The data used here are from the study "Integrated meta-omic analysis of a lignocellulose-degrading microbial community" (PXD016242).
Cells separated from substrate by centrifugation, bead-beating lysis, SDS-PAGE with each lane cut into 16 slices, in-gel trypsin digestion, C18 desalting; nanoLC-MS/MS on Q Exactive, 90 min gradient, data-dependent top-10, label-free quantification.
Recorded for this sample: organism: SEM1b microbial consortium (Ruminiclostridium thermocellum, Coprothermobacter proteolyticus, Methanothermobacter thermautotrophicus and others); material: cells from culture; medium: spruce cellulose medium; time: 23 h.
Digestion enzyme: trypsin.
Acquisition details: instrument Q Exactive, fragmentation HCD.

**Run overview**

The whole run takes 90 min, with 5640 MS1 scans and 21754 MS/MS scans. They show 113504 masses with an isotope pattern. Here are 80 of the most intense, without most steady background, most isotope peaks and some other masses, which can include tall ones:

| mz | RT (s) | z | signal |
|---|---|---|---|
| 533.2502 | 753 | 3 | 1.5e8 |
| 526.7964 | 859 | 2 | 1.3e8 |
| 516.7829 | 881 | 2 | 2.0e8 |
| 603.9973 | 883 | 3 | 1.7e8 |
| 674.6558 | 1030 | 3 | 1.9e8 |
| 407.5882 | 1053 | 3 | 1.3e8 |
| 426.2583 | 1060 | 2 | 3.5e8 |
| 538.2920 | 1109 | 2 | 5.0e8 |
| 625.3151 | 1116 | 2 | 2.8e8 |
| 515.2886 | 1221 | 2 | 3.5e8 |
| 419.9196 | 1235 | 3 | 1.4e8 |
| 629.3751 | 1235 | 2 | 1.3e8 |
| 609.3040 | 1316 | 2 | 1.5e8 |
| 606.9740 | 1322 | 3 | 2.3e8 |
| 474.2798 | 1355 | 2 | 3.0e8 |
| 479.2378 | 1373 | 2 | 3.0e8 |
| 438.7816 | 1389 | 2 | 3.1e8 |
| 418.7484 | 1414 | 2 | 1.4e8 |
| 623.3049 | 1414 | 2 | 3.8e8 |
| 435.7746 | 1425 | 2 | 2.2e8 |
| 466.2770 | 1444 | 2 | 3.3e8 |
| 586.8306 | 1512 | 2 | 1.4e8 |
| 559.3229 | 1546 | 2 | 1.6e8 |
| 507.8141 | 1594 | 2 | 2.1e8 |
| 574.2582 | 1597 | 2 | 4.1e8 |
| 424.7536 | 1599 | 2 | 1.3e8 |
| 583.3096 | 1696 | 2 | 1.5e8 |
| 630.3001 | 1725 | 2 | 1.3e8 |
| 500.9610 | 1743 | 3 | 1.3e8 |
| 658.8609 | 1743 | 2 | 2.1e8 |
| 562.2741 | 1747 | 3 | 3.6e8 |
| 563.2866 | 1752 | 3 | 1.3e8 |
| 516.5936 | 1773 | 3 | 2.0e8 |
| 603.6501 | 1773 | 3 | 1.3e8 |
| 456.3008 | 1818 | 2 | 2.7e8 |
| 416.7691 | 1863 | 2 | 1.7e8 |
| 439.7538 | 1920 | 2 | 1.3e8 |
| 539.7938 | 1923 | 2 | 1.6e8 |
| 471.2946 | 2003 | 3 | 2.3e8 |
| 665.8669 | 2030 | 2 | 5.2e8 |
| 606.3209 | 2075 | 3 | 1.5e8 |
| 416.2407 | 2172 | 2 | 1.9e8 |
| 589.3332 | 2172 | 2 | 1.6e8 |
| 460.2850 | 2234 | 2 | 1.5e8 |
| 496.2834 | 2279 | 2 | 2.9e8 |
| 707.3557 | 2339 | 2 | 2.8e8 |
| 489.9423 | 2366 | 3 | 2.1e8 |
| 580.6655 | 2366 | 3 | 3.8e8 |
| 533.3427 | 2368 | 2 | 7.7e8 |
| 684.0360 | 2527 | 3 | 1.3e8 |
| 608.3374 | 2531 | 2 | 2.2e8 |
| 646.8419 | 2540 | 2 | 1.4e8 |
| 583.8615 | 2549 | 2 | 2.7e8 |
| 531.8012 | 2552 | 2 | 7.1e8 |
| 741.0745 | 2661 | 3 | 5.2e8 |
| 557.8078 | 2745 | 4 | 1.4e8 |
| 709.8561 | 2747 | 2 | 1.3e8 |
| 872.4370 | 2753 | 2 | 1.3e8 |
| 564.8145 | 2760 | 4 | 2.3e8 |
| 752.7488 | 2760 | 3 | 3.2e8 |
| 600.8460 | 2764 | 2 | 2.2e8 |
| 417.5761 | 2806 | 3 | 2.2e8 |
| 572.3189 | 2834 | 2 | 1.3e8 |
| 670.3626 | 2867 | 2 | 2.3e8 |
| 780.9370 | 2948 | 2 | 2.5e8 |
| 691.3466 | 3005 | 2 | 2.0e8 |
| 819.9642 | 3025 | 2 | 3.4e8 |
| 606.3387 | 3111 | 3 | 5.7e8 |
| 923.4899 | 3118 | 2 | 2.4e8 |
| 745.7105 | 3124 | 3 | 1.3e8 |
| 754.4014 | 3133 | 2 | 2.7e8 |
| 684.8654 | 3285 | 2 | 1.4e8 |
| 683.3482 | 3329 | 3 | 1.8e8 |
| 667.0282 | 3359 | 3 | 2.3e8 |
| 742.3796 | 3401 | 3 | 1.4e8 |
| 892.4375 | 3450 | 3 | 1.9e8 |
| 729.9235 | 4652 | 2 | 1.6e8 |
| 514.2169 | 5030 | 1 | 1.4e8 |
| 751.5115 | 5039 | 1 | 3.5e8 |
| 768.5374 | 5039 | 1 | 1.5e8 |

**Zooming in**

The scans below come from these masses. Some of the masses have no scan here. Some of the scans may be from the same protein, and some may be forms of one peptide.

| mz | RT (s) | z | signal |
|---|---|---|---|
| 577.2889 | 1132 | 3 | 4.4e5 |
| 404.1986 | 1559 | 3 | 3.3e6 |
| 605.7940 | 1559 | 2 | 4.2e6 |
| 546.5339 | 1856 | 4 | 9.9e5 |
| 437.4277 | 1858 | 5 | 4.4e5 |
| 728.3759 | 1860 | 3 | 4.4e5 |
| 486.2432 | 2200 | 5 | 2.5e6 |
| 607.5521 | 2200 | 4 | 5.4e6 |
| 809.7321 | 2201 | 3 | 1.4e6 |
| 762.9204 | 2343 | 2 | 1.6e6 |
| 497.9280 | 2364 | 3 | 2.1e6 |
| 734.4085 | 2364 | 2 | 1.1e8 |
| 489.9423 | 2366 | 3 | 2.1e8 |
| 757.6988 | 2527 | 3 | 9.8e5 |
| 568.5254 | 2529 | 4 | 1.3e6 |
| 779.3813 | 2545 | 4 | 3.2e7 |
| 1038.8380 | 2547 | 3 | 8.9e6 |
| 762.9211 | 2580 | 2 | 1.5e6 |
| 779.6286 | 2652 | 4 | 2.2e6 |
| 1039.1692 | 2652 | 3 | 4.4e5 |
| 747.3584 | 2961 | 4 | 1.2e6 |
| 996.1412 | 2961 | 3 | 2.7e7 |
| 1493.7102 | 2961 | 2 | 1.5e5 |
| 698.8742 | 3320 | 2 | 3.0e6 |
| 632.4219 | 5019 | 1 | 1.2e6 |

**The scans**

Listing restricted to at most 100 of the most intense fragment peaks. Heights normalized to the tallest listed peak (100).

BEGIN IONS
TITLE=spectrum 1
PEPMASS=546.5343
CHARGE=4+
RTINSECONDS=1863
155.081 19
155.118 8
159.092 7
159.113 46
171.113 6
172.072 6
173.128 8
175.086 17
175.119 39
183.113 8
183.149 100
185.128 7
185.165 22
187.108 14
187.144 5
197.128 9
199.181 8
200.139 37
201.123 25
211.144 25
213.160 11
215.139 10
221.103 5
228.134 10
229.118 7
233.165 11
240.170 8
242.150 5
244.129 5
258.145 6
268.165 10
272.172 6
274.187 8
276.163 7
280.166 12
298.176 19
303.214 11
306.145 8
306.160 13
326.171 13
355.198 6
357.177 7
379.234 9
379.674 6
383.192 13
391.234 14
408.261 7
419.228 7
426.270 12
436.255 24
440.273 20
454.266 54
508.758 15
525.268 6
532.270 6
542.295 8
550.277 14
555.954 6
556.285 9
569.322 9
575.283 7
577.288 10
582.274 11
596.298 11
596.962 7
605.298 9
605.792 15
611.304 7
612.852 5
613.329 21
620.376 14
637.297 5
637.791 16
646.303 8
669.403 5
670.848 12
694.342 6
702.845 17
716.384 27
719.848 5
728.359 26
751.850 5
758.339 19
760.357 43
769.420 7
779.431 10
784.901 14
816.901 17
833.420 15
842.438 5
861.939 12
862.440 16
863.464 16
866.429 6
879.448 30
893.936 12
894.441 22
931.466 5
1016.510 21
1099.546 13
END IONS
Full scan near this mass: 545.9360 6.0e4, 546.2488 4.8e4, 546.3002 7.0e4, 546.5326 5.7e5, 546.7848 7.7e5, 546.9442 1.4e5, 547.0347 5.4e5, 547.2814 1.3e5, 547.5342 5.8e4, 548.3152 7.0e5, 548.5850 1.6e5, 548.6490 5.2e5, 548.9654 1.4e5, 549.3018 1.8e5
Annotated peaks: a2 (183.149), b5 (454.266), int. SV-CO (159.113), y11(2+) (760.357), y1 (175.119), y6 (879.448), y5 (716.384), y11-CH4SO(2+) (728.359), b2 (211.144), int. IS (201.123), b5-H2O (436.255), y14(2+) 13C (894.441), y7 (1016.510), y3 (440.273), int. GP (155.081), b3 (298.176), y12(2+) (816.901), y10(2+) (702.845), y14-CH4SO(2+) 13C (862.440), y9-NH3(2+) (637.791), y7(2+) (508.758), int. SV (187.108), y8-CH4SO(2+) (550.277), y12-CH4SO(2+) (784.901), int. PLD (326.171), int. GPLD (383.192), y8-CH4SO (1099.546), y14-CH4SO(2+) (861.939), a5 (426.270), y10-CH4SO(2+) (670.848), y14(2+) (893.936), b3-H2O (280.166), y14(3+) (596.298), y2 (303.214), y8(2+) (582.274), int. GPL (268.165), y13(3+) (577.288), b8 (779.431), b4-H2O (379.234), int. IS-H2O (183.113), int. IS-CO (173.128), y9(2+) (646.303), int. DLQ (357.177), int. LD (229.118), y9-H2O(2+) (637.297), y11-NH3(2+) (751.850), int. LQ (242.150), int. SVG (244.129)
Best match: PISVGPLDLQM[Oxidation]HYFEHKR - 0.99
Protein: Pyruvate flavodoxin/ferredoxin oxidoreductase domain protein (Cthe_2392, A3DI15, Acetivibrio thermocellus)

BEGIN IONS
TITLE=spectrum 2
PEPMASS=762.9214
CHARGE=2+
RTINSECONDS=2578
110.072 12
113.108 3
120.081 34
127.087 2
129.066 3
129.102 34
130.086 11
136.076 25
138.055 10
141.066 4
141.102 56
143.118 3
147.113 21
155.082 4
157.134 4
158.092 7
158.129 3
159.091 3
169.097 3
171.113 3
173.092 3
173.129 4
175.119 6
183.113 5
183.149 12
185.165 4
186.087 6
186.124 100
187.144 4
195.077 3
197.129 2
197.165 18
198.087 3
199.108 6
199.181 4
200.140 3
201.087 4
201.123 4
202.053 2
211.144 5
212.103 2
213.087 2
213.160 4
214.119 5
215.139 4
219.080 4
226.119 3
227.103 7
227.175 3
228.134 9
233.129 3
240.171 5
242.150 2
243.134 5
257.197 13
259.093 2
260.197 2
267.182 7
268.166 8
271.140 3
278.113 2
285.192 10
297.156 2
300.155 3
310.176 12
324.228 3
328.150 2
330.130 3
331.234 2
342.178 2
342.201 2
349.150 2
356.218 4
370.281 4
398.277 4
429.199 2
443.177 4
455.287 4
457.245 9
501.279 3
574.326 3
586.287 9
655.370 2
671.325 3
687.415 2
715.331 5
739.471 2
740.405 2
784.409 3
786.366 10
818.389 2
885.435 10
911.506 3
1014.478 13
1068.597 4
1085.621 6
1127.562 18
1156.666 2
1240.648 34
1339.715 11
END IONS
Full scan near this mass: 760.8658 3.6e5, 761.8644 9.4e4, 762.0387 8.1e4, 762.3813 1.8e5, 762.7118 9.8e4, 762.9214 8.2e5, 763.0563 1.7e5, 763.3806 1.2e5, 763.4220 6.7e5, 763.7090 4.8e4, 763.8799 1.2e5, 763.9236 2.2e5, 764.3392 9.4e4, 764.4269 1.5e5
Annotated peaks: b1 (186.124), y1-H2O (129.102), y10 (1240.648), imm. F (120.081), imm. Y (136.076), y1 (147.113), y9 (1127.562), a2 (257.197), y8 (1014.478), y2 (310.176), y1-NH3 (130.086), y11 (1339.715), b2 (285.192), y6 (786.366), y7 (885.435), y3 (457.245), y4 (586.287), b2-NH3 (268.166), b2-H2O (267.182), y5 (715.331), int. LE (243.134), int. LE-CO (215.139), int. AE (201.087), int. VI (213.160), int. ILE (356.218), a3 (370.281), b9 (1068.597), int. VI-CO (185.165), int. VILE (455.287), b3 (398.277), int. IL-CO (199.181), int. AEE (330.130), int. IL (227.175), int. VA (171.113), int. EVA (300.155), int. VA-CO (143.118), a1 (158.129), int. AE-CO (173.092), b6 (739.471), int. LEV (342.201), int. EE (259.093), int. EVAE (429.199)
Best match: [Carbamidomethyl]-KVILEVAEEFYK - 0.50; else K[Carbamidomethyl]VILEVAEEFYK - 0.40
Localization is not certain.
Protein: Pyruvate flavodoxin/ferredoxin oxidoreductase domain protein (Cthe_2392, A3DI15, Acetivibrio thermocellus)

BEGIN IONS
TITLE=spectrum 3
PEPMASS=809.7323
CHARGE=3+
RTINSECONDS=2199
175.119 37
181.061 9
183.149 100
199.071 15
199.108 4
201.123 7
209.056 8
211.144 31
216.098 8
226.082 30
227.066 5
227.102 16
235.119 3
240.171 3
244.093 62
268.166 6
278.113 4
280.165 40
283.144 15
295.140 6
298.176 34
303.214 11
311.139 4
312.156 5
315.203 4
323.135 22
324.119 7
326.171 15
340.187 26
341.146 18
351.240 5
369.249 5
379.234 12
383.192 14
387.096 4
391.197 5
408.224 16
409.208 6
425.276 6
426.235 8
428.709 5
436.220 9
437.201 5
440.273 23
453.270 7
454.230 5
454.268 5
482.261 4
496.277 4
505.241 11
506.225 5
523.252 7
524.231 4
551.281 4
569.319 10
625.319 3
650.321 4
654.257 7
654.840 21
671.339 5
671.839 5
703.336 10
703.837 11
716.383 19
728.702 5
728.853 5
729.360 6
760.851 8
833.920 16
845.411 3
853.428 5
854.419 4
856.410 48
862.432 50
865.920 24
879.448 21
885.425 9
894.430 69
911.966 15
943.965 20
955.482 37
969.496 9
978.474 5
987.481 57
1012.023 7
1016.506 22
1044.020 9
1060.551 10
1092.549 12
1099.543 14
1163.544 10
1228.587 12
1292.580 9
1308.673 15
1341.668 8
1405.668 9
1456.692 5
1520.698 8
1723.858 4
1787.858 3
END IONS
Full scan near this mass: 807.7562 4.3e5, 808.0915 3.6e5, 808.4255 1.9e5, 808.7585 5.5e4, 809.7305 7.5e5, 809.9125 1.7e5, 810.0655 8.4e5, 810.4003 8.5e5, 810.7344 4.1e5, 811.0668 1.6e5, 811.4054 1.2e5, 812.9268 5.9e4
Compared with scan 1, this peptide measures about 244.07 Da heavier. The peaks in common include that scan's y1, y2, y3, y5, y6 and y7.
Annotated peaks: int. PI-CO (183.149), y14(2+) (894.430), b2 (244.093), y16(2+) (987.481), y14-CH4SO(2+) (862.432), b15(2+) (856.410), int. PIS-H2O (280.165), y16-CH4SO(2+) (955.482), y1 (175.119), int. PIS (298.176), int. PI (211.144), b2-H2O (226.082), y13(2+) (865.920), y3 (440.273), b3-H2O (323.135), y7 (1016.506), y6 (879.448), y15(2+) (943.965), y5 (716.383), b3 (341.146), y13-CH4SO(2+) (833.920), y15-CH4SO(2+) (911.966), int. YF-CO (283.144), int. PLD (326.171), y8-CH4SO (1099.543), int. GPLD (383.192), y9-CH4SO (1228.587), y18(2+) (1092.549), y10(2+) 13C (703.837), y2 (303.214), y4 (569.319), y10(2+) (703.336), y18-CH4SO(2+) (1060.551), y8 (1163.544), b4-H2O (436.220), y9 (1292.580), y14-H2O(2+) (885.425), y10 (1405.668), y17(2+) (1044.020), a4 (426.235), y10-CH4SO (1341.668), a2 (216.098), y11 (1520.698), y11(2+) (760.851), int. IS (201.123), y17-CH4SO(2+) (1012.023), b3-NH3 (324.119), b5-H2O (523.252), y11-CH4SO(2+) 13C (729.360), int. GPL (268.166), y11-CH4SO (1456.692), int. PISVG (454.268), b4 (454.230), b2-NH3 (227.066), y16-H2O(2+) (978.474), y10-CH4SO(2+) 13C (671.839), y11-CH4SO(2+) (728.853), b4-NH3 (437.201), y10-CH4SO(2+) (671.339), y18(3+) (728.702), int. YF (311.139), y14-CH4SO (1723.858), b5-NH3 (524.231), y14 (1787.858)
Best match: ENPISVGPLDLQ[Deamidated]M[Oxidation]HYFEHKR - 0.99
Protein: Pyruvate flavodoxin/ferredoxin oxidoreductase domain protein (Cthe_2392, A3DI15, Acetivibrio thermocellus)

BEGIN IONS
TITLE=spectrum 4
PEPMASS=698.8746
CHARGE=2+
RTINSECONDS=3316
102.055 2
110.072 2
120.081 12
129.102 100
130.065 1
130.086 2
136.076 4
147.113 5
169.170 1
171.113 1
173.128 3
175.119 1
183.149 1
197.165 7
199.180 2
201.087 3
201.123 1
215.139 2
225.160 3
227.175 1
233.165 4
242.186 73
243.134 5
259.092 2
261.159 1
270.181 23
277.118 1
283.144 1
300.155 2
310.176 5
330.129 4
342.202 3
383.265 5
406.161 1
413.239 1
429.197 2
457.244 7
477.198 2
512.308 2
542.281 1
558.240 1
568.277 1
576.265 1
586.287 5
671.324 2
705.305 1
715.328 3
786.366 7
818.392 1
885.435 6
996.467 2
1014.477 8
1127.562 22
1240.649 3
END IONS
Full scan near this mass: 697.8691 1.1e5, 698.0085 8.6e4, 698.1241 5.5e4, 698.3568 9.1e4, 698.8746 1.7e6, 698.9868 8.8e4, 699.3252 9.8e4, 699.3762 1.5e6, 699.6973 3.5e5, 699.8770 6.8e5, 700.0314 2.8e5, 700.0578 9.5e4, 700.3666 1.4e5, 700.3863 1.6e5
Annotated peaks: a1 (129.102), a2 (242.186), b2 (270.181), y9 (1127.562), imm. F (120.081), y8 (1014.477), y6 (786.366), y3 (457.244), y7 (885.435), y1 (147.113), y2 (310.176), int. LE (243.134), b3 (383.265), y4 (586.287), imm. Y (136.076), int. AEE (330.129), y5 (715.328), int. AE (201.087), y10 (1240.649), int. LEV (342.202), b4 (512.308), int. EVAE (429.197), y1-NH3 (130.086), int. LE-CO (215.139), imm. E (102.055), int. IL-CO (199.180), int. EE (259.092), int. AEEF (477.198), int. EVA (300.155), y8-H2O (996.467), int. EEF (406.161), y4-H2O (568.277), int. LEVA (413.239), int. IL (227.175), int. VA (171.113), int. EF (277.118)
Best match: [Carbamidomethyl]-VILEVAEEFYK - 0.85
Protein: Pyruvate flavodoxin/ferredoxin oxidoreductase domain protein (Cthe_2392, A3DI15, Acetivibrio thermocellus)

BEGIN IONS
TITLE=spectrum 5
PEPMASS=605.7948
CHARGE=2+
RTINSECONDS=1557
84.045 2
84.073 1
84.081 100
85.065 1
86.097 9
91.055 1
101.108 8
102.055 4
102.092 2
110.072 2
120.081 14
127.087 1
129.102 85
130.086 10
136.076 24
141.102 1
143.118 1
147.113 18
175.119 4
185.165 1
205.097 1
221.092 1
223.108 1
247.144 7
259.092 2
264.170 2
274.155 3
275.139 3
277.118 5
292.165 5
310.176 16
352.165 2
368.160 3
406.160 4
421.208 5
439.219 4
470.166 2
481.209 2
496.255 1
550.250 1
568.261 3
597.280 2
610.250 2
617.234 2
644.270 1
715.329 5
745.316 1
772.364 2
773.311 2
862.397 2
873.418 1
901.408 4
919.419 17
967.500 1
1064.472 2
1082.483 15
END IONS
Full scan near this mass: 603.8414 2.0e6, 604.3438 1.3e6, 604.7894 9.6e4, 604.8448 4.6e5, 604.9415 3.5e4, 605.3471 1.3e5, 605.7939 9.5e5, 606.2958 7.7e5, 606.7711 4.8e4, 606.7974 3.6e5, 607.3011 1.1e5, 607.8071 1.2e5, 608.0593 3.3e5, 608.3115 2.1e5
Annotated peaks: imm. K-NH3 (84.081), y1-H2O (129.102), imm. Y (136.076), y1 (147.113), y7 (919.419), y2 (310.176), y8 (1082.483), imm. F (120.081), y1-NH3 (130.086), a1 (101.108), b2 (292.165), y5 (715.329), y3-H2O (421.208), imm. E (102.055), b7 (901.408), y3 (439.219), int. FEE (406.160), b2-NH3 (275.139), y4 (568.261), int. YGF (368.160), b2-H2O (274.155), y6 (862.397), int. GFF (352.165), imm. E-H2O (84.045), p-NH3(2+) (597.280), int. GFFE (481.209), b6 (772.364), b8 (1064.472), a2 (264.170), y4-H2O (550.250), a7 (873.418), b4 (496.255)
Best match: KYGFFEEYK - 0.99
Protein: Pyruvate flavodoxin/ferredoxin oxidoreductase domain protein (Cthe_2392, A3DI15, Acetivibrio thermocellus)

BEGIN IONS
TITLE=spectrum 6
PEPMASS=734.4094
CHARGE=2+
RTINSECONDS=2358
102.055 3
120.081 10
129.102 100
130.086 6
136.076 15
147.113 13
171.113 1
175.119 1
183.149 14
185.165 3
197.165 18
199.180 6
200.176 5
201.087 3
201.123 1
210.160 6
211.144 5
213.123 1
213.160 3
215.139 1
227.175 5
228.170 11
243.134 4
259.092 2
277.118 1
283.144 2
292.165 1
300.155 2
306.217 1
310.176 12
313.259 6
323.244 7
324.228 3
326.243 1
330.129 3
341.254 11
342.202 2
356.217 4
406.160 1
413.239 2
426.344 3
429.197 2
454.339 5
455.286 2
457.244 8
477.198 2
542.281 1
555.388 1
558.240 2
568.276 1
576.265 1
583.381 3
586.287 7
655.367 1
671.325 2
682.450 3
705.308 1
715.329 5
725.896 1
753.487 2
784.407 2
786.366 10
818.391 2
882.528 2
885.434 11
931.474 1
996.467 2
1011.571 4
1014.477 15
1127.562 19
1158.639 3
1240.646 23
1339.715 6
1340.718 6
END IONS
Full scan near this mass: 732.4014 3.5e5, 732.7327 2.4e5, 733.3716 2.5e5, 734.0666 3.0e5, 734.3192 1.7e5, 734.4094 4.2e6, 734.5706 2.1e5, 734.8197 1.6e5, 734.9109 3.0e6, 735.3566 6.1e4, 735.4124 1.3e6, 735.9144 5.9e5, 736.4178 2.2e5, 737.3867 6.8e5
Compared with scan 4, the neutral mass is about 71.07 Da heavier. Shared peaks include that scan's y3, y4, y5, y6, y7, y8, y9 and y10. Shifted by that mass: that scan's b2 to 341.254 (b3 here), b3 to 454.339 (b4 here), b4 to 583.381 (b5 here).
Annotated peaks: y1-H2O (129.102), y10 (1240.646), y9 (1127.562), y8 (1014.477), imm. Y (136.076), y1 (147.113), y2 (310.176), b2 (228.170), y7 (885.434), b3 (341.254), imm. F (120.081), y6 (786.366), y3 (457.244), b3-H2O (323.244), y4 (586.287), y1-NH3 (130.086), y11 13C (1340.718), b2-H2O (210.160), y11 (1339.715), int. IL-CO (199.180), a3 (313.259), a2 (200.176), b2-NH3 (211.144), int. IL (227.175), y5 (715.329), b4 (454.339), b9 (1011.571), int. LE (243.134), int. ILE (356.217), int. AEE (330.129), a4 (426.344), int. VI (213.160), int. AE (201.087), b3-NH3 (324.228), imm. E (102.055), int. VI-CO (185.165), b10 (1158.639), b5 (583.381), b6 (682.450), int. VILE (455.286), y8-H2O (996.467), int. EVAE (429.197), b8 (882.528), int. LEV (342.202), int. LEVA (413.239), int. EE (259.092), int. AEEF (477.198), int. EVA (300.155), b7 (753.487), p-NH3(2+) (725.896), a5 (555.388), y2-H2O (292.165), int. EF (277.118), y4-H2O (568.276), int. EEF (406.160), int. VIL (326.243), int. VA (171.113), int. LE-CO (215.139)
Best match: KVILEVAEEFYK - 0.99
Protein: Pyruvate flavodoxin/ferredoxin oxidoreductase domain protein (Cthe_2392, A3DI15, Acetivibrio thermocellus)

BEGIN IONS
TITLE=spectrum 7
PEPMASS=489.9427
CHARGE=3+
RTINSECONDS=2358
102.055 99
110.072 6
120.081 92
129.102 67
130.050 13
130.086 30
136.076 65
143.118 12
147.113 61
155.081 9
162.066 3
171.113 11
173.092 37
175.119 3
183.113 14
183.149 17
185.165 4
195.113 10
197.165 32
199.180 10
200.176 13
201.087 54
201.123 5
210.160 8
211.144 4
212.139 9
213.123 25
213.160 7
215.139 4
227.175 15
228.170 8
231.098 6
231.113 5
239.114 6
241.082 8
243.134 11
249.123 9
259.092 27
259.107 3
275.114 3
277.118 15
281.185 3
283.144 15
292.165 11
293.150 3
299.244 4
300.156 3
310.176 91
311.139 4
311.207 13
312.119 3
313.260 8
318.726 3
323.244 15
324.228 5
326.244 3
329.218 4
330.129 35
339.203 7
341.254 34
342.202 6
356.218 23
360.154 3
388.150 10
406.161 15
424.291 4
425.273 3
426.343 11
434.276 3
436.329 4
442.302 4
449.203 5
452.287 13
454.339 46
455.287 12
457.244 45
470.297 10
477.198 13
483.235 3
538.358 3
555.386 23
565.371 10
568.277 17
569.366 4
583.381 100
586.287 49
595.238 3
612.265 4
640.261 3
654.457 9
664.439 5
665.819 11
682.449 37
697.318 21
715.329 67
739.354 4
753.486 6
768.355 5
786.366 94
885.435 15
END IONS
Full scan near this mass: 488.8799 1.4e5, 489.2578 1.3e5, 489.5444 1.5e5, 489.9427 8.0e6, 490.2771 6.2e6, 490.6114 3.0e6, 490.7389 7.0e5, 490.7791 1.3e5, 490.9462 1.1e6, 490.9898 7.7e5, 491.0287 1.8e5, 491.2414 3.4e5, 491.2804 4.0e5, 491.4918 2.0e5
Same neutral mass as scan 6, in a different charge state and at about the same time. The peaks in common include that scan's b7, y1, y2, y3, y4, y5, y6 and y7.
Annotated peaks: b5 (583.381), imm. E (102.055), y6 (786.366), imm. F (120.081), y2 (310.176), y1-H2O (129.102), y5 (715.329), imm. Y (136.076), y1 (147.113), int. AE (201.087), y4 (586.287), b4 (454.339), y3 (457.244), b6 (682.449), int. AE-CO (173.092), int. AEE (330.129), b3 (341.254), y1-NH3 (130.086), int. EE (259.092), int. ILE (356.218), a5 (555.386), y5-H2O (697.318), y4-H2O (568.277), int. FY-CO (283.144), int. EEF (406.161), y7 (885.435), b3-H2O (323.244), int. EF (277.118), int. IL (227.175), a2 (200.176), int. AEEF (477.198), int. VA-CO (143.118), int. VILE (455.287), int. VA (171.113), int. LE (243.134), y2-H2O (292.165), a4 (426.343), int. EEF-H2O (388.150), b5-H2O (565.371), int. IL-CO (199.180), int. EF-CO (249.123), a6 (654.457), b2 (228.170), a3 (313.260), int. EE-H2O (241.082), b2-H2O (210.160), int. VI (213.160), int. LEV (342.202), int. EE-CO (231.098), b7 (753.486), y6-H2O (768.355), b6-H2O (664.439), b3-NH3 (324.228), int. VI-CO (185.165), b2-NH3 (211.144), int. LE-CO (215.139), int. FY (311.139), b4-H2O (436.329), int. EF-H2O (259.107), int. VIL (326.244), int. EVA (300.156), y2-NH3 (293.150), int. AEE-H2O (312.119)
Best match: KVILEVAEEFYK - 0.99
Protein: Pyruvate flavodoxin/ferredoxin oxidoreductase domain protein (Cthe_2392, A3DI15, Acetivibrio thermocellus)

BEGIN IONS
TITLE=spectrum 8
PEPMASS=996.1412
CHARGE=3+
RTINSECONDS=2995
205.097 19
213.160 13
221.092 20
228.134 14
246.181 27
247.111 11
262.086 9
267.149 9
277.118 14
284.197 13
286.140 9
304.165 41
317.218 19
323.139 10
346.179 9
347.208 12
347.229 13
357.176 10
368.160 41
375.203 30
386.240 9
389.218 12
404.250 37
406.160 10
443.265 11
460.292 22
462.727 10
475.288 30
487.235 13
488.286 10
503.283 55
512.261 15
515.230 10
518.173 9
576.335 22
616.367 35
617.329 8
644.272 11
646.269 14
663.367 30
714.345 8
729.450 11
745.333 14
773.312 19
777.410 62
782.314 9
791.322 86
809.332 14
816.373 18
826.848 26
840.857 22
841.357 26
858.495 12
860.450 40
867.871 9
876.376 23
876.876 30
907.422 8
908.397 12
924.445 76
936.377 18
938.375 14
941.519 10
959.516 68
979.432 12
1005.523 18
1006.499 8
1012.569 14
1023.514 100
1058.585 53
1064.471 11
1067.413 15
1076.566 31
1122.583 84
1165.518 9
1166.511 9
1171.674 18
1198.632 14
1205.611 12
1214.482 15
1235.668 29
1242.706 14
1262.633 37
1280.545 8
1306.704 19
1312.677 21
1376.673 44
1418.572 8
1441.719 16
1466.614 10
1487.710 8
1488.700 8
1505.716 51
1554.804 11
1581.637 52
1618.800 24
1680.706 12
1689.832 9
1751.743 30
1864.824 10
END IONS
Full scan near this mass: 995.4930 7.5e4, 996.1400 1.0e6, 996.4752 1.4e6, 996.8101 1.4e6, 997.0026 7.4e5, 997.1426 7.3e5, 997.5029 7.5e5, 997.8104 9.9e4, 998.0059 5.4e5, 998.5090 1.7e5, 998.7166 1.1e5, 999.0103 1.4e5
Annotated peaks: y10 (1023.514), b13(2+) (791.322), y11 (1122.583), y9 (924.445), y10-CH4SO (959.516), y8 (777.410), y11-CH4SO (1058.585), b13 (1581.637), b3 (368.160), y9-CH4SO (860.450), y4 (404.250), b15(2+) 13C (876.876), y7 (663.367), y5 (475.288), b15 (1751.743), y12 (1235.668), y2 (246.181), b14(2+) 13C (841.357), b15(2+) (876.376), y6 (576.335), b14(2+) (840.857), b2 (221.092), b6 (773.312), int. GF (205.097), y13 (1306.704), y12-CH4SO (1171.674), b7 (936.377), y10(2+) (512.261), int. FE (277.118), y13-CH4SO (1242.706), y3 (347.229), int. IV (213.160), int. VAI (284.197), a4 (487.235), b14 (1680.706), b5 (644.272), int. VM[Oxidation] (247.111), b8 (1064.471), y9(2+) (462.727), int. FEE (406.160), int. ADVA (357.176), b12 (1466.614), b4 (515.230), b16 (1864.824), int. M[Oxidation]N (262.086), int. ADV (286.140), int. VVM[Oxidation] (346.179), y17-NH3 (1689.832), y4-H2O (386.240), b9 (1165.518), b13-H2O(2+) (782.314), y9-NH3 (907.422), b10 (1280.545)
Best match: YGFFEEYKTDDADVAIVVM[Oxidation]NSTAGTVK - 0.99
Protein: Pyruvate flavodoxin/ferredoxin oxidoreductase domain protein (Cthe_2392, A3DI15, Acetivibrio thermocellus)

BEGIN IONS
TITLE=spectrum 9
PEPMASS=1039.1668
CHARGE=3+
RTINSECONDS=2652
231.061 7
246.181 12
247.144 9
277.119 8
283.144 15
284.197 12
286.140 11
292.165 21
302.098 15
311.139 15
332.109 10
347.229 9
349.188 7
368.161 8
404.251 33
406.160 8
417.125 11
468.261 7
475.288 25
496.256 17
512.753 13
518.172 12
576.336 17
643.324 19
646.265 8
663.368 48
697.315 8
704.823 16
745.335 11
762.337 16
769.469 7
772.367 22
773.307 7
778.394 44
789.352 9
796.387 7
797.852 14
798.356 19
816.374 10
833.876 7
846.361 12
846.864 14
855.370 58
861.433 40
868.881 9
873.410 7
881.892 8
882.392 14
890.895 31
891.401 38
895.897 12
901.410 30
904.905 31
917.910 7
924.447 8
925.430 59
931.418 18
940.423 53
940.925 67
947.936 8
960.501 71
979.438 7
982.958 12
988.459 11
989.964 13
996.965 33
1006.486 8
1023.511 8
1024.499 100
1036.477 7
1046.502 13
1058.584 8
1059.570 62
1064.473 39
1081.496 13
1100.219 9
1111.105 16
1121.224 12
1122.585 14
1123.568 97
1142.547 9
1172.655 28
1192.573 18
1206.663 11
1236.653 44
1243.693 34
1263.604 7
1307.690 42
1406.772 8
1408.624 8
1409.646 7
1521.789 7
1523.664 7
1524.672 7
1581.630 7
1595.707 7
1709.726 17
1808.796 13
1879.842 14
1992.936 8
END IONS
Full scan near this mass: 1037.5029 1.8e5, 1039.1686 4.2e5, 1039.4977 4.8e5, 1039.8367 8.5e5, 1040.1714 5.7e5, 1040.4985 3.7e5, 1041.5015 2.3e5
Compared with scan 8, the neutral mass is about 129.08 Da heavier. Recurring here: that scan's y2, y3, y4, y5, y6 and y7.
Annotated peaks: y10 (1024.499), y11 (1123.568), y10-CH4SO (960.501), b16(2+) 13C (940.925), y11-CH4SO (1059.570), y9 (925.430), b14(2+) (855.370), b16(2+) (940.423), y7 (663.368), y12 (1236.653), y8 (778.394), y13 (1307.690), y9-CH4SO (861.433), b8 (1064.473), y13-CH4SO (1243.693), b17(2+) (996.965), y4 (404.251), b15(2+) (904.905), b7 (901.410), y12-CH4SO (1172.655), y5 (475.288), b6 (772.367), b2 (292.165), b13(2+) 13C (798.356), b5 (643.324), b9 (1192.573), b16-H2O(2+) (931.418), b4 (496.256), b14 (1709.726), y6 (576.336), b11(2+) (704.823), b12(2+) (762.337), int. DDA (302.098), b13(2+) (797.852), b14-NH3(2+) (846.864), b16 (1879.842), b18(2+) (1046.502), y10(2+) (512.753), b15 (1808.796), b15-H2O(2+) (895.897), b14-H2O(2+) (846.361), y2 (246.181), int. VAI (284.197), int. DDAD (417.125), int. ADV (286.140), b17-NH3(2+) (988.459), int. TDD (332.109), b13-NH3(2+) (789.352), y3 (347.229), y10-H2O (1006.486), int. YGF (368.161), int. FEE (406.160), int. FE (277.119), b17 (1992.936), b3 (349.188), a7 (873.410), int. DD (231.061), y15 (1521.789), b12 13C (1524.672), b12 (1523.664), a8 (1036.477), a4 (468.261)
Best match: KYGFFEEYKTDDADVAIVVM[Oxidation]N[Deamidated]STAGTVK - 0.99
Protein: Pyruvate flavodoxin/ferredoxin oxidoreductase domain protein (Cthe_2392, A3DI15, Acetivibrio thermocellus)

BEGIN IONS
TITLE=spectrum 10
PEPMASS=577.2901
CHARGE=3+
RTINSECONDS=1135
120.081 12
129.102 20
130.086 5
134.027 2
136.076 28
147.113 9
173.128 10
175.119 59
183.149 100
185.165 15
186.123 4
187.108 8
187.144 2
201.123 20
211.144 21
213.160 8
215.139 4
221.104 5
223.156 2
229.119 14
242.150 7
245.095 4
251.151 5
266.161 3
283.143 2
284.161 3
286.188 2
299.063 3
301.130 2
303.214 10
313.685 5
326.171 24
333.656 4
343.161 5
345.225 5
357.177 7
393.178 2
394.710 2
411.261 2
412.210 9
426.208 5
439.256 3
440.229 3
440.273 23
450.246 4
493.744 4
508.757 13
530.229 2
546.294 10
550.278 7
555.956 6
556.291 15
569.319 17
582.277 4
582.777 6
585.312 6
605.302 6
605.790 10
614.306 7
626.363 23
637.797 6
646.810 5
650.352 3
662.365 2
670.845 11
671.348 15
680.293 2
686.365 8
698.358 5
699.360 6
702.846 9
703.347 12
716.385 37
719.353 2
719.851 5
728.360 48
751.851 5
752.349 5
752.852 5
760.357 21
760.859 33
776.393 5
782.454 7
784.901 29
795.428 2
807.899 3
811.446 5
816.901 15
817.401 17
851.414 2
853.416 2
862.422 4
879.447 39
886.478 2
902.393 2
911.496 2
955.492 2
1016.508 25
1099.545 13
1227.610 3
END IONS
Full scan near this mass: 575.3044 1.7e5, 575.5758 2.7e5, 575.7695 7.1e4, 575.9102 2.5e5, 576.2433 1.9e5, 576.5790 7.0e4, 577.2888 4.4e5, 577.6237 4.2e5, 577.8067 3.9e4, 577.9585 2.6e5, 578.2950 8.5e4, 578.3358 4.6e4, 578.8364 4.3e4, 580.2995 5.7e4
Compared with scan 1, the neutral mass is about 453.26 Da lighter. Shared peaks include that scan's y5, y6, y7, y7(2+), y8(2+), y10(2+), y11(2+) and y12(2+). Moved by the same mass: that scan's b8 to 326.171 (b3 here).
Annotated peaks: a2 (183.149), y1 (175.119), y11-CH4SO(2+) (728.360), y6 (879.447), y5 (716.385), y11(2+) 13C (760.859), y12-CH4SO(2+) (784.901), imm. Y (136.076), y7 (1016.508), b3 (326.171), y3 (440.273), b2 (211.144), y11(2+) (760.357), int. LD-CO (201.123), y4 (569.319), y12(2+) 13C (817.401), y10-CH4SO(2+) 13C (671.348), y12(2+) (816.901), int. LD (229.119), y8-CH4SO (1099.545), y7(2+) (508.757), imm. F (120.081), y10(2+) 13C (703.347), y10-CH4SO(2+) (670.845), y2 (303.214), y10(2+) (702.846), int. LQ (242.150), y8-CH4SO(2+) (550.278), int. DLQ (357.177), y9-NH3(2+) (637.797), p-CH4SO(3+) (555.956), y5-NH3 (699.360), y8(2+) 13C (582.777), y11-NH3(2+) 13C2 (752.852), y11-NH3(2+) 13C (752.349), b7(2+) (426.208), y11-NH3(2+) (751.851), y8(2+) (582.277), y6-NH3 (862.422), y6(2+) (440.229), b6-CH4SO (650.352), b4 (439.256), y9-CH4SO (1227.610), y12-H2O(2+) (807.899), int. HK (266.161), int. HY (301.130), b7 (851.414), a4 (411.261), y2-NH3 (286.188)
Best match: PLDLQM[Oxidation]HYFEHKR - 0.99
Protein: Pyruvate flavodoxin/ferredoxin oxidoreductase domain protein (Cthe_2392, A3DI15, Acetivibrio thermocellus)

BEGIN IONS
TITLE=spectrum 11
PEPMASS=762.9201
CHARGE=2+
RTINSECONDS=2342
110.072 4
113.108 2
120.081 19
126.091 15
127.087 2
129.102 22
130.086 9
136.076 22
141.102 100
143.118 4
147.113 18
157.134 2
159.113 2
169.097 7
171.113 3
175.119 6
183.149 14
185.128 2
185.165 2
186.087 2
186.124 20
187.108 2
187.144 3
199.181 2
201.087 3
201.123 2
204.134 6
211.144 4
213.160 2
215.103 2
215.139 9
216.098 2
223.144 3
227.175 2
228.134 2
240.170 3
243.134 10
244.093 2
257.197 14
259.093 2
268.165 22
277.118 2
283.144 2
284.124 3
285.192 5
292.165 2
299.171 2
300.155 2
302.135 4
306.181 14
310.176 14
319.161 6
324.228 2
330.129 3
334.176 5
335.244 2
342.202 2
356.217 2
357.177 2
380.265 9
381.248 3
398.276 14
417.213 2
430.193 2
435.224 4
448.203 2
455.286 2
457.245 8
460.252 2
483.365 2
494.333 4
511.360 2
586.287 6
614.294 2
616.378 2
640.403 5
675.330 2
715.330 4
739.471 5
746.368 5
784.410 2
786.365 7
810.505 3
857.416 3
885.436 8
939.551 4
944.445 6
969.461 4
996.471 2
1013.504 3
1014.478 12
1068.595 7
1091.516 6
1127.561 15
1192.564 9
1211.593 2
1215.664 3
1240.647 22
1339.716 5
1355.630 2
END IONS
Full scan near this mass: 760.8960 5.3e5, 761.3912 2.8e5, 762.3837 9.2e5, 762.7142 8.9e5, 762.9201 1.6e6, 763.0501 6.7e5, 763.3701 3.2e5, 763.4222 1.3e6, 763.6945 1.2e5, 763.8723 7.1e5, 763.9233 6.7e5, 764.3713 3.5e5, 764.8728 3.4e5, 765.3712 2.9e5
Compared with scan 7, this peptide measures about 57.02 Da heavier. Recurring here: that scan's y1, y2, y3, y4, y5, y6 and y7. Shifted by that mass: scan 7's b2 to 285.192, b3 to 398.276, b4 to 511.360, b5 to 640.403, b6 to 739.471.
Annotated peaks: y10 (1240.647), y1-H2O (129.102), imm. Y (136.076), b2-NH3 (268.165), b1 (186.124), imm. F (120.081), y1 (147.113), y9 (1127.561), a2 (257.197), y2 (310.176), b3 (398.276), y8 (1014.478), int. LE (243.134), int. LE-CO (215.139), b3-H2O (380.265), y1-NH3 (130.086), y3 (457.245), y7 (885.436), y6 (786.365), b9 (1068.595), y4 (586.287), b2 (285.192), b6 (739.471), b5 (640.403), y11 (1339.716), int. VA-CO (143.118), y5 (715.330), b8 (939.551), b4-NH3 (494.333), int. AE (201.087), int. AEE (330.129), b7 (810.505), b3-NH3 (381.248), b10 (1215.664), int. VA (171.113), int. EE (259.093), int. IL-CO (199.181), int. IL (227.175), int. ILE (356.217), y2-H2O (292.165), int. EVA (300.155), int. VI (213.160), a4 (483.365), int. VI-CO (185.165), int. EF (277.118), b4 (511.360), int. VILE (455.286), int. LEV (342.202), y8-H2O (996.471)
Best match: [Carbamidomethyl]-KVILEVAEEFYK - 0.55; else K[Carbamidomethyl]VILEVAEEFYK - 0.35
Localization is not certain.
Protein: Pyruvate flavodoxin/ferredoxin oxidoreductase domain protein (Cthe_2392, A3DI15, Acetivibrio thermocellus)

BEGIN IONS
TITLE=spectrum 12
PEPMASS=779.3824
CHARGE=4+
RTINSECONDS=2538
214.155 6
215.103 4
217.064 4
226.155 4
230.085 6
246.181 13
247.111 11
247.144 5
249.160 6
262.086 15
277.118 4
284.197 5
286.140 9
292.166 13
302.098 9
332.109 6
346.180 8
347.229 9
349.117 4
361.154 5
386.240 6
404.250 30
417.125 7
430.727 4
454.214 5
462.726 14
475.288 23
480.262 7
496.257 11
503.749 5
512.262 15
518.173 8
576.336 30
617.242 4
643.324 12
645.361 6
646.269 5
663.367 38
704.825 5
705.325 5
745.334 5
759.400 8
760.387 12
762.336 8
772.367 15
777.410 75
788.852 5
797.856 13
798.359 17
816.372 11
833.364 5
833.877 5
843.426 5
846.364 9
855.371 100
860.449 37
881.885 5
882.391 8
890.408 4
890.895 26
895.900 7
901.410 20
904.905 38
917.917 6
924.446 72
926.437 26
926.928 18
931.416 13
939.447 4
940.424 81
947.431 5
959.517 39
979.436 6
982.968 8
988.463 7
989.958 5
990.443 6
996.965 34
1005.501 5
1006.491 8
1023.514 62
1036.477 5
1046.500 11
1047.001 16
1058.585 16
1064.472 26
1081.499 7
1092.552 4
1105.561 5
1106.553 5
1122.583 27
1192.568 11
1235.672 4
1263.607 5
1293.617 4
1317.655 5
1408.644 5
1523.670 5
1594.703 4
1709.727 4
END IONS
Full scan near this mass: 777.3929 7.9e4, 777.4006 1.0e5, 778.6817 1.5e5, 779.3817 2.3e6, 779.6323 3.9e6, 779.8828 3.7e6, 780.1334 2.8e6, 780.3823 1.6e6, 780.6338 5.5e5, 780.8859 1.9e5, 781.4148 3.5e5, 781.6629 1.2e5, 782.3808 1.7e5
Compared with scan 9, this peptide measures about 0.98 Da lighter. Recurring here: that scan's b17(2+), b18(2+), y2, y3, y4, y5, y6 and y7. Moved by the same mass, divided by the ion's charge: scan 9's y8 to 777.410, y9 to 924.446, y10 to 1023.514, y10(2+) to 512.262, y11 to 1122.583.
Annotated peaks: b14(2+) (855.371), b16(2+) (940.424), y8 (777.410), y9 (924.446), y10 (1023.514), y10-CH4SO (959.517), y7 (663.367), b15(2+) (904.905), y9-CH4SO (860.449), b17(2+) (996.965), y4 (404.250), y6 (576.336), y11 (1122.583), b8 (1064.472), y5 (475.288), b7 (901.410), b13(2+) 13C (798.359), y11-CH4SO (1058.585), b18(2+) 13C (1047.001), y10(2+) (512.262), int. M[Oxidation]N (262.086), b6 (772.367), y9(2+) (462.726), y2 (246.181), b13(2+) (797.856), b16-H2O(2+) (931.416), b2 (292.166), b5 (643.324), y8-NH3 (760.387), b9 (1192.568), int. VM[Oxidation] (247.111), b4 (496.257), b18(2+) (1046.500), y3 (347.229), b14-H2O(2+) (846.364), int. ADV (286.140), int. DDA (302.098), y10-NH3 (1006.491), int. VVM[Oxidation] (346.180), b12(2+) (762.336), y8-H2O (759.400), y10-CH4SO(2+) (480.262), b15-H2O(2+) (895.900), int. DDAD (417.125), y7-H2O (645.361), y4-H2O (386.240), int. TDD (332.109), b11(2+) 13C (705.325), y10-H2O (1005.501), int. VM[Oxidation]N (361.154), b11 (1408.644), y9-NH3(2+) (454.214), int. VAI (284.197), a8 (1036.477), y10-NH3(2+) (503.749), y11-NH3 (1105.561), b11(2+) (704.825), b12 (1523.670), b13-H2O(2+) (788.852), b14 (1709.727), int. M[Oxidation]NS (349.117), b10 (1293.617), int. FE (277.118), y12 (1235.672), y9-CH4SO(2+) (430.727), b13 (1594.703), int. DV (215.103)
Best match: KYGFFEEYKTDDADVAIVVM[Oxidation]NSTAGTVK - 0.99
Protein: Pyruvate flavodoxin/ferredoxin oxidoreductase domain protein (Cthe_2392, A3DI15, Acetivibrio thermocellus)

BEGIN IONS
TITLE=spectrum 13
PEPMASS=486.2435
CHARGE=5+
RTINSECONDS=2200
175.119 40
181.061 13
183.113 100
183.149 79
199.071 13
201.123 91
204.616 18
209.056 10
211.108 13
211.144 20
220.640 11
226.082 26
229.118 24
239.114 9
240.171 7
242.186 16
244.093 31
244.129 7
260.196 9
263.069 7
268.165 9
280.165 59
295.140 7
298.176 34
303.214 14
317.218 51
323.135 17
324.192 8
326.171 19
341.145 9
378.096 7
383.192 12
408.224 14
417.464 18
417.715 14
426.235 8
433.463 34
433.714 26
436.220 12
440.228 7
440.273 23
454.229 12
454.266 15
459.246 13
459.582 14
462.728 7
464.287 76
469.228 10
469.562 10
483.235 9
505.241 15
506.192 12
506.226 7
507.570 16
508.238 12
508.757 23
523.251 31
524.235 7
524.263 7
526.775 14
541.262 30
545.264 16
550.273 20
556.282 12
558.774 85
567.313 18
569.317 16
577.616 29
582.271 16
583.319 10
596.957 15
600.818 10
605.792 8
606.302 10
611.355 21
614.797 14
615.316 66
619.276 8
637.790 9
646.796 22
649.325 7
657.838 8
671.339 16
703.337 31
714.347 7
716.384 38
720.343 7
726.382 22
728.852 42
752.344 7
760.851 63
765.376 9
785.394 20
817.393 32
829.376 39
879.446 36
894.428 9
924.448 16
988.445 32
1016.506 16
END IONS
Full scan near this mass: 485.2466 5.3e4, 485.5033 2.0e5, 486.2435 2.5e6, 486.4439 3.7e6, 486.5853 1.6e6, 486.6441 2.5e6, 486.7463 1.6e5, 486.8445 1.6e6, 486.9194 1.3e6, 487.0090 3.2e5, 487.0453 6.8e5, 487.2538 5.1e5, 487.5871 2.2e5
The same neutral mass as scan 3, in a different charge state and at about the same time. Recurring here: scan 3's y3, y4, y5, y6, y7, y10(2+), y11(2+) and y14(2+).
Annotated peaks: y11(2+) (760.851), int. PIS-H2O (280.165), y11-CH4SO(2+) (728.852), y1 (175.119), y5 (716.384), y6 (879.446), int. PIS (298.176), y12(2+) (817.393), y10(2+) (703.337), b2 (244.093), b5-H2O (523.251), b5 (541.262), y13(3+) (577.616), b2-H2O (226.082), y7(2+) (508.757), y3 (440.273), y9(2+) (646.796), y12-CH4SO(2+) (785.394), y8-CH4SO(2+) (550.273), int. PLD (326.171), b3-H2O (323.135), y8(2+) (582.271), y7 (1016.506), y10-CH4SO(2+) (671.339), y4 (569.317), y11(3+) (507.570), y12(3+) (545.264), int. PISVG (454.266), y2 (303.214), y9-CH4SO(2+) (614.797), b4 (454.229), b4-H2O (436.220), int. GPLD (383.192), y3(2+) (220.640), y10(3+) 13C (469.562), y10(3+) (469.228), b3 (341.145), y9-H2O(2+) (637.790), y14(2+) (894.428), int. GPL (268.165), a4 (426.235), y6(2+) (440.228), int. SVG (244.129), y11-NH3(2+) (752.344), b5-NH3 (524.235)
Best match: ENPISVGPLDLQ[Deamidated]M[Oxidation]HYFEHKR - 0.99
Protein: Pyruvate flavodoxin/ferredoxin oxidoreductase domain protein (Cthe_2392, A3DI15, Acetivibrio thermocellus)

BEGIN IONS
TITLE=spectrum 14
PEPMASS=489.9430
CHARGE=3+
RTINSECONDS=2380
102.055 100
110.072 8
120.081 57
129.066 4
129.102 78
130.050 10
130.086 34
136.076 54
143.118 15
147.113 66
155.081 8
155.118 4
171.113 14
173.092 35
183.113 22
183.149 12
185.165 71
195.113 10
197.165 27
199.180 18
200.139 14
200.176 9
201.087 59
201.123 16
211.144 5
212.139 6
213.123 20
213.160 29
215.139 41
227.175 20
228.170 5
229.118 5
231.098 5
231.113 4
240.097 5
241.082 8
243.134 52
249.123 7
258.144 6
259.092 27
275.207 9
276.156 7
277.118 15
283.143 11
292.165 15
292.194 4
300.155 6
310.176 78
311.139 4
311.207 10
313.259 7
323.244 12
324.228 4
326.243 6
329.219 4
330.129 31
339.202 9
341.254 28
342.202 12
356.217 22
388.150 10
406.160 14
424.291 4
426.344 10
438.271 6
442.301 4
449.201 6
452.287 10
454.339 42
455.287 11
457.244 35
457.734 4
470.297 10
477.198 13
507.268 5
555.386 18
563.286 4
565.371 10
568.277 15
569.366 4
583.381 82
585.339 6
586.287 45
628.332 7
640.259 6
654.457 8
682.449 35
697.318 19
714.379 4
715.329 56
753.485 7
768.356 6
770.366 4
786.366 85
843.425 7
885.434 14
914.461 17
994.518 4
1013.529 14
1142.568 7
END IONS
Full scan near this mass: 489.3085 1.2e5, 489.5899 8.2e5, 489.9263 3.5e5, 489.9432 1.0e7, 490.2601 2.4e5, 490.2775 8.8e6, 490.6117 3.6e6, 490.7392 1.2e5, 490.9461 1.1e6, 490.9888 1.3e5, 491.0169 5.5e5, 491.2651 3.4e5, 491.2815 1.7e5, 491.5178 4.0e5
The same precursor as scan 7 and at about the same time. Shared peaks include scan 7's b7, y1, y2, y3, y4, y5, y6 and y7.
Annotated peaks: imm. E (102.055), y6 (786.366), b5 (583.381), y2 (310.176), y1-H2O (129.102), int. VI-CO (185.165), y1 (147.113), int. AE (201.087), imm. F (120.081), y5 (715.329), imm. Y (136.076), int. LE (243.134), y4 (586.287), b4 (454.339), int. LE-CO (215.139), y3 (457.244), int. AE-CO (173.092), b6 (682.449), y1-NH3 (130.086), int. AEE (330.129), int. VI (213.160), b3 (341.254), int. EE (259.092), int. ILE (356.217), int. IL (227.175), y5-H2O (697.318), a5 (555.386), int. IL-CO (199.180), int. EV-CO (201.123), y2-H2O (292.165), int. VA-CO (143.118), y4-H2O (568.277), int. EF (277.118), int. EEF (406.160), int. VA (171.113), y7 (885.434), int. AEEF (477.198), b3-H2O (323.244), int. LEV (342.202), int. FY-CO (283.143), int. VILE (455.287), int. EEF-H2O (388.150), b5-H2O (565.371), a4 (426.344), a2 (200.176), a6 (654.457), int. EE-H2O (241.082), b7 (753.485), int. EF-CO (249.123), a3 (313.259), int. VIL (326.243), y6-H2O (768.356), int. EVA (300.155), int. EV (229.118), b2 (228.170), b2-NH3 (211.144), int. EE-CO (231.098), int. FY (311.139), b5(2+) (292.194), b3-NH3 (324.228)
Best match: KVILEVAEEFYK - 0.99
Protein: Pyruvate flavodoxin/ferredoxin oxidoreductase domain protein (Cthe_2392, A3DI15, Acetivibrio thermocellus)

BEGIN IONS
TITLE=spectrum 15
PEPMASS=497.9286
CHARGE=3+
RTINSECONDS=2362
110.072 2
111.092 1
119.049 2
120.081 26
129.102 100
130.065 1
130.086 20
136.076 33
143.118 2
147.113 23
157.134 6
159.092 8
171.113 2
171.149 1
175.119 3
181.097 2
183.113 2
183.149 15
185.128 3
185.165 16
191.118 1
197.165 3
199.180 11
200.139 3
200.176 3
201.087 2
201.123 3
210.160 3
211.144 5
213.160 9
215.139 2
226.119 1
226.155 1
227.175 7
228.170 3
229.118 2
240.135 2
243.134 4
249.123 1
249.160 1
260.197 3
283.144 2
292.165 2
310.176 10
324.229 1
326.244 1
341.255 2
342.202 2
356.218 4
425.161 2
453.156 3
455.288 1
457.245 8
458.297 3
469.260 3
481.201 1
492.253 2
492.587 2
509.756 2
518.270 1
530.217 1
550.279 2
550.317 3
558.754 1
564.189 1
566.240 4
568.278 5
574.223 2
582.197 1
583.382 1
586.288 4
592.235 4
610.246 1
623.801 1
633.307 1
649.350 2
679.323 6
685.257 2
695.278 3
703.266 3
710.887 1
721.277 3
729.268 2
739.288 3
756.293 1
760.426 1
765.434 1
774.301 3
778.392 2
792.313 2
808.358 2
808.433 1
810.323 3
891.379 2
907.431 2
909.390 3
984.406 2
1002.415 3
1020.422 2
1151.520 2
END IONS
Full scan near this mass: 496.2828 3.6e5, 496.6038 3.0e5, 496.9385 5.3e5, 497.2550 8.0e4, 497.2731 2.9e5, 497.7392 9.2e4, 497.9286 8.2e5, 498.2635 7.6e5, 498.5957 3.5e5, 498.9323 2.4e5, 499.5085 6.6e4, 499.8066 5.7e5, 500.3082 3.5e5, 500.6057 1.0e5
Relative to scan 14, the neutral mass is about 23.96 Da heavier. The peaks in common include scan 14's b2, b3, b5, y1, y2, y3 and y4. Shifted by that mass: scan 14's y5 to 739.288, y6 to 810.323, y7 to 909.390.
Annotated peaks: y1-H2O (129.102), imm. Y (136.076), imm. F (120.081), y1 (147.113), y1-NH3 (130.086), y2 (310.176), y3 (457.245), b2-NH3 (211.144), y4-H2O (568.278), int. ILE (356.218), y4 (586.288), y5-H2O (721.277), int. EVAE[Cation:Al] (453.156), y6 (810.323), b2-H2O (210.160), b2 (228.170), a2 (200.176), y5 (739.288), y7 (909.390), y2-H2O (292.165), y9 (1151.520), p-NH3(3+) 13C (492.587), p-NH3(3+) (492.253), y8-H2O (1020.422), y6-H2O (792.313), b9-NH3(2+) (509.756), int. LEV (342.202), b3 (341.255), y7-H2O (891.379), int. VIL (326.244), y10-H2O(2+) (623.801), b9(2+) (518.270), b3-NH3 (324.229), b5 (583.382), int. VILE (455.288)
Best match: KVILEVAEEFYK plus an aluminium ion in place of three protons (+23.958 Da), site not determined - 0.90
Protein: Pyruvate flavodoxin/ferredoxin oxidoreductase domain protein (Cthe_2392, A3DI15, Acetivibrio thermocellus)

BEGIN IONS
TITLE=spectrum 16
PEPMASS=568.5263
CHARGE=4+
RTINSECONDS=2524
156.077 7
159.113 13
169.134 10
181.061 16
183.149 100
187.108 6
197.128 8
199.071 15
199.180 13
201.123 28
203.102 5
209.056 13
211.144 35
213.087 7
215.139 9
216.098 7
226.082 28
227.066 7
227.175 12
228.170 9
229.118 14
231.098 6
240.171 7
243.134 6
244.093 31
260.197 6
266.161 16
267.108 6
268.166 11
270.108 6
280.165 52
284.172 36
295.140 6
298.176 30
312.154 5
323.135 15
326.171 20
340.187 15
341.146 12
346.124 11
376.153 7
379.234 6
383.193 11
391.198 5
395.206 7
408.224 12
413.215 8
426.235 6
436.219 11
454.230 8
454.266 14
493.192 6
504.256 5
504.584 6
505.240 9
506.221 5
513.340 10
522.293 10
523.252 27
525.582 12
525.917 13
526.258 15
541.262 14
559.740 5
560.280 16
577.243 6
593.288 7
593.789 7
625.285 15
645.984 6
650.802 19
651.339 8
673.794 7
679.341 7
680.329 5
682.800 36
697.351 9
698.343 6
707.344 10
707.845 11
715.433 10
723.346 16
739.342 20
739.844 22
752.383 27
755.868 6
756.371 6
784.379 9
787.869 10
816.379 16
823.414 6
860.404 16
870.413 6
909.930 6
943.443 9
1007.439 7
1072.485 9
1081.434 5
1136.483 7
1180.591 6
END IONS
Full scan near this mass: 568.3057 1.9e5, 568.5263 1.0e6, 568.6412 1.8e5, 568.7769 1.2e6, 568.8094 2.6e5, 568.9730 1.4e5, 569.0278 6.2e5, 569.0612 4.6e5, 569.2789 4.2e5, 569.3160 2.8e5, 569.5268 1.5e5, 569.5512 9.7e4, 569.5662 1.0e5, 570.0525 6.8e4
Against scan 3, this peptide measures about 156.10 Da lighter. Recurring here: that scan's b2, b3 and b4. Shifted by that mass: that scan's y3 to 284.172 (y2 here), y4 to 413.215 (y3 here), y5 to 560.280 (y4 here), y6 to 723.346 (y5 here), y7 to 860.404 (y6 here).
Annotated peaks: int. PIS-H2O (280.165), y2 (284.172), y10(2+) (682.800), b2 (244.093), int. PIS (298.176), b2-H2O (226.082), b5-H2O (523.252), y11(2+) 13C (739.844), y11(2+) (739.342), int. PLD (326.171), y10-CH4SO(2+) (650.802), y6 (860.404), y4 (560.280), y2-H2O (266.161), y13(2+) (816.379), y5 (723.346), y9(2+) (625.285), b3-H2O (323.135), int. PISVG (454.266), b5 (541.262), y12(3+) 13C (525.917), y12(3+) (525.582), b3 (341.146), int. GPL (268.166), int. GPLD (383.193), y11-CH4SO(2+) 13C (707.845), b4-H2O (436.219), y12(2+) (787.869), y11-CH4SO(2+) (707.344), y13-CH4SO(2+) (784.379), y7-CH4SO (943.443), y8-CH4SO (1072.485), b7 (697.351), b4 (454.230), y3 (413.215), a2 (216.098), b2-NH3 (227.066), y10-H2O(2+) (673.794), y3-H2O (395.206), y7 (1007.439), y9-CH4SO(2+) 13C (593.789), y9-CH4SO(2+) (593.288), b7-H2O (679.341), y8 (1136.483), a4 (426.235), int. HYFE (577.243), y12-CH4SO(2+) 13C (756.371), y12-CH4SO(2+) (755.868), y8-H2O(2+) (559.740), b7-NH3 (680.329)
Best match: ENPISVGPLDLQ[Deamidated]M[Oxidation]HYFEHK - 0.99
Protein: Pyruvate flavodoxin/ferredoxin oxidoreductase domain protein (Cthe_2392, A3DI15, Acetivibrio thermocellus)

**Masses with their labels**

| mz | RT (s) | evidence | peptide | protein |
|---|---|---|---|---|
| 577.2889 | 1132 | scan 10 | PLDLQM[Oxidation]HYFEHKR | Pyruvate flavodoxin/ferredoxin oxidoreductase domain protein (A3DI15) |
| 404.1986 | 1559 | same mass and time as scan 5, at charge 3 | KYGFFEEYK | Pyruvate flavodoxin/ferredoxin oxidoreductase domain protein (A3DI15) |
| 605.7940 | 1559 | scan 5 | KYGFFEEYK | Pyruvate flavodoxin/ferredoxin oxidoreductase domain protein (A3DI15) |
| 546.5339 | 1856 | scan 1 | PISVGPLDLQM[Oxidation]HYFEHKR | Pyruvate flavodoxin/ferredoxin oxidoreductase domain protein (A3DI15) |
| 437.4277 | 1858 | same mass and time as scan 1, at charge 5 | PISVGPLDLQM[Oxidation]HYFEHKR | Pyruvate flavodoxin/ferredoxin oxidoreductase domain protein (A3DI15) |
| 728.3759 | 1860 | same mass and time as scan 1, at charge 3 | PISVGPLDLQM[Oxidation]HYFEHKR | Pyruvate flavodoxin/ferredoxin oxidoreductase domain protein (A3DI15) |
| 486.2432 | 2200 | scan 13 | ENPISVGPLDLQ[Deamidated]M[Oxidation]HYFEHKR | Pyruvate flavodoxin/ferredoxin oxidoreductase domain protein (A3DI15) |
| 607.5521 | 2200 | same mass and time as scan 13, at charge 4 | ENPISVGPLDLQ[Deamidated]M[Oxidation]HYFEHKR | Pyruvate flavodoxin/ferredoxin oxidoreductase domain protein (A3DI15) |
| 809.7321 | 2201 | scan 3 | ENPISVGPLDLQ[Deamidated]M[Oxidation]HYFEHKR | Pyruvate flavodoxin/ferredoxin oxidoreductase domain protein (A3DI15) |
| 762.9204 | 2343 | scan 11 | [Carbamidomethyl]-KVILEVAEEFYK (site uncertain) | Pyruvate flavodoxin/ferredoxin oxidoreductase domain protein (A3DI15) |
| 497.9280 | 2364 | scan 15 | KVILEVAEEFYK, carrying an aluminium ion in place of three protons (+23.958 Da) at an undetermined site | Pyruvate flavodoxin/ferredoxin oxidoreductase domain protein (A3DI15) |
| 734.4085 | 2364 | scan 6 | KVILEVAEEFYK | Pyruvate flavodoxin/ferredoxin oxidoreductase domain protein (A3DI15) |
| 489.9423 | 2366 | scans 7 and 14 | KVILEVAEEFYK | Pyruvate flavodoxin/ferredoxin oxidoreductase domain protein (A3DI15) |
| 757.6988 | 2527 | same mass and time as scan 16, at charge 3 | ENPISVGPLDLQ[Deamidated]M[Oxidation]HYFEHK | Pyruvate flavodoxin/ferredoxin oxidoreductase domain protein (A3DI15) |
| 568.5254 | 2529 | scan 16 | ENPISVGPLDLQ[Deamidated]M[Oxidation]HYFEHK | Pyruvate flavodoxin/ferredoxin oxidoreductase domain protein (A3DI15) |
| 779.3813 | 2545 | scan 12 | KYGFFEEYKTDDADVAIVVM[Oxidation]NSTAGTVK | Pyruvate flavodoxin/ferredoxin oxidoreductase domain protein (A3DI15) |
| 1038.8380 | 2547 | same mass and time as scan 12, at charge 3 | KYGFFEEYKTDDADVAIVVM[Oxidation]NSTAGTVK | Pyruvate flavodoxin/ferredoxin oxidoreductase domain protein (A3DI15) |
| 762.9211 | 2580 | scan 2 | [Carbamidomethyl]-KVILEVAEEFYK (site uncertain) | Pyruvate flavodoxin/ferredoxin oxidoreductase domain protein (A3DI15) |
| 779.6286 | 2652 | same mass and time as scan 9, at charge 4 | KYGFFEEYKTDDADVAIVVM[Oxidation]N[Deamidated]STAGTVK | Pyruvate flavodoxin/ferredoxin oxidoreductase domain protein (A3DI15) |
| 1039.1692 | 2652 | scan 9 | KYGFFEEYKTDDADVAIVVM[Oxidation]N[Deamidated]STAGTVK | Pyruvate flavodoxin/ferredoxin oxidoreductase domain protein (A3DI15) |
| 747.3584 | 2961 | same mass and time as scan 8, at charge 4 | YGFFEEYKTDDADVAIVVM[Oxidation]NSTAGTVK | Pyruvate flavodoxin/ferredoxin oxidoreductase domain protein (A3DI15) |
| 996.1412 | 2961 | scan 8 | YGFFEEYKTDDADVAIVVM[Oxidation]NSTAGTVK | Pyruvate flavodoxin/ferredoxin oxidoreductase domain protein (A3DI15) |
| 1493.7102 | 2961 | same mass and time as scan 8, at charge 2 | YGFFEEYKTDDADVAIVVM[Oxidation]NSTAGTVK | Pyruvate flavodoxin/ferredoxin oxidoreductase domain protein (A3DI15) |
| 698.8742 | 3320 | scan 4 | [Carbamidomethyl]-VILEVAEEFYK | Pyruvate flavodoxin/ferredoxin oxidoreductase domain protein (A3DI15) |
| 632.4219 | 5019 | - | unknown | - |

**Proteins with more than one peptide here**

- Scans 1, 2, 3, 4, 5, 6, 7, 8, 9, 10, 11, 12, 13, 14, 15 and 16: 9 peptides of Pyruvate flavodoxin/ferredoxin oxidoreductase domain protein (Cthe_2392, A3DI15, Acetivibrio thermocellus). These scans cover residues 204-223, 234-245 and 250-277 of its 394 residues.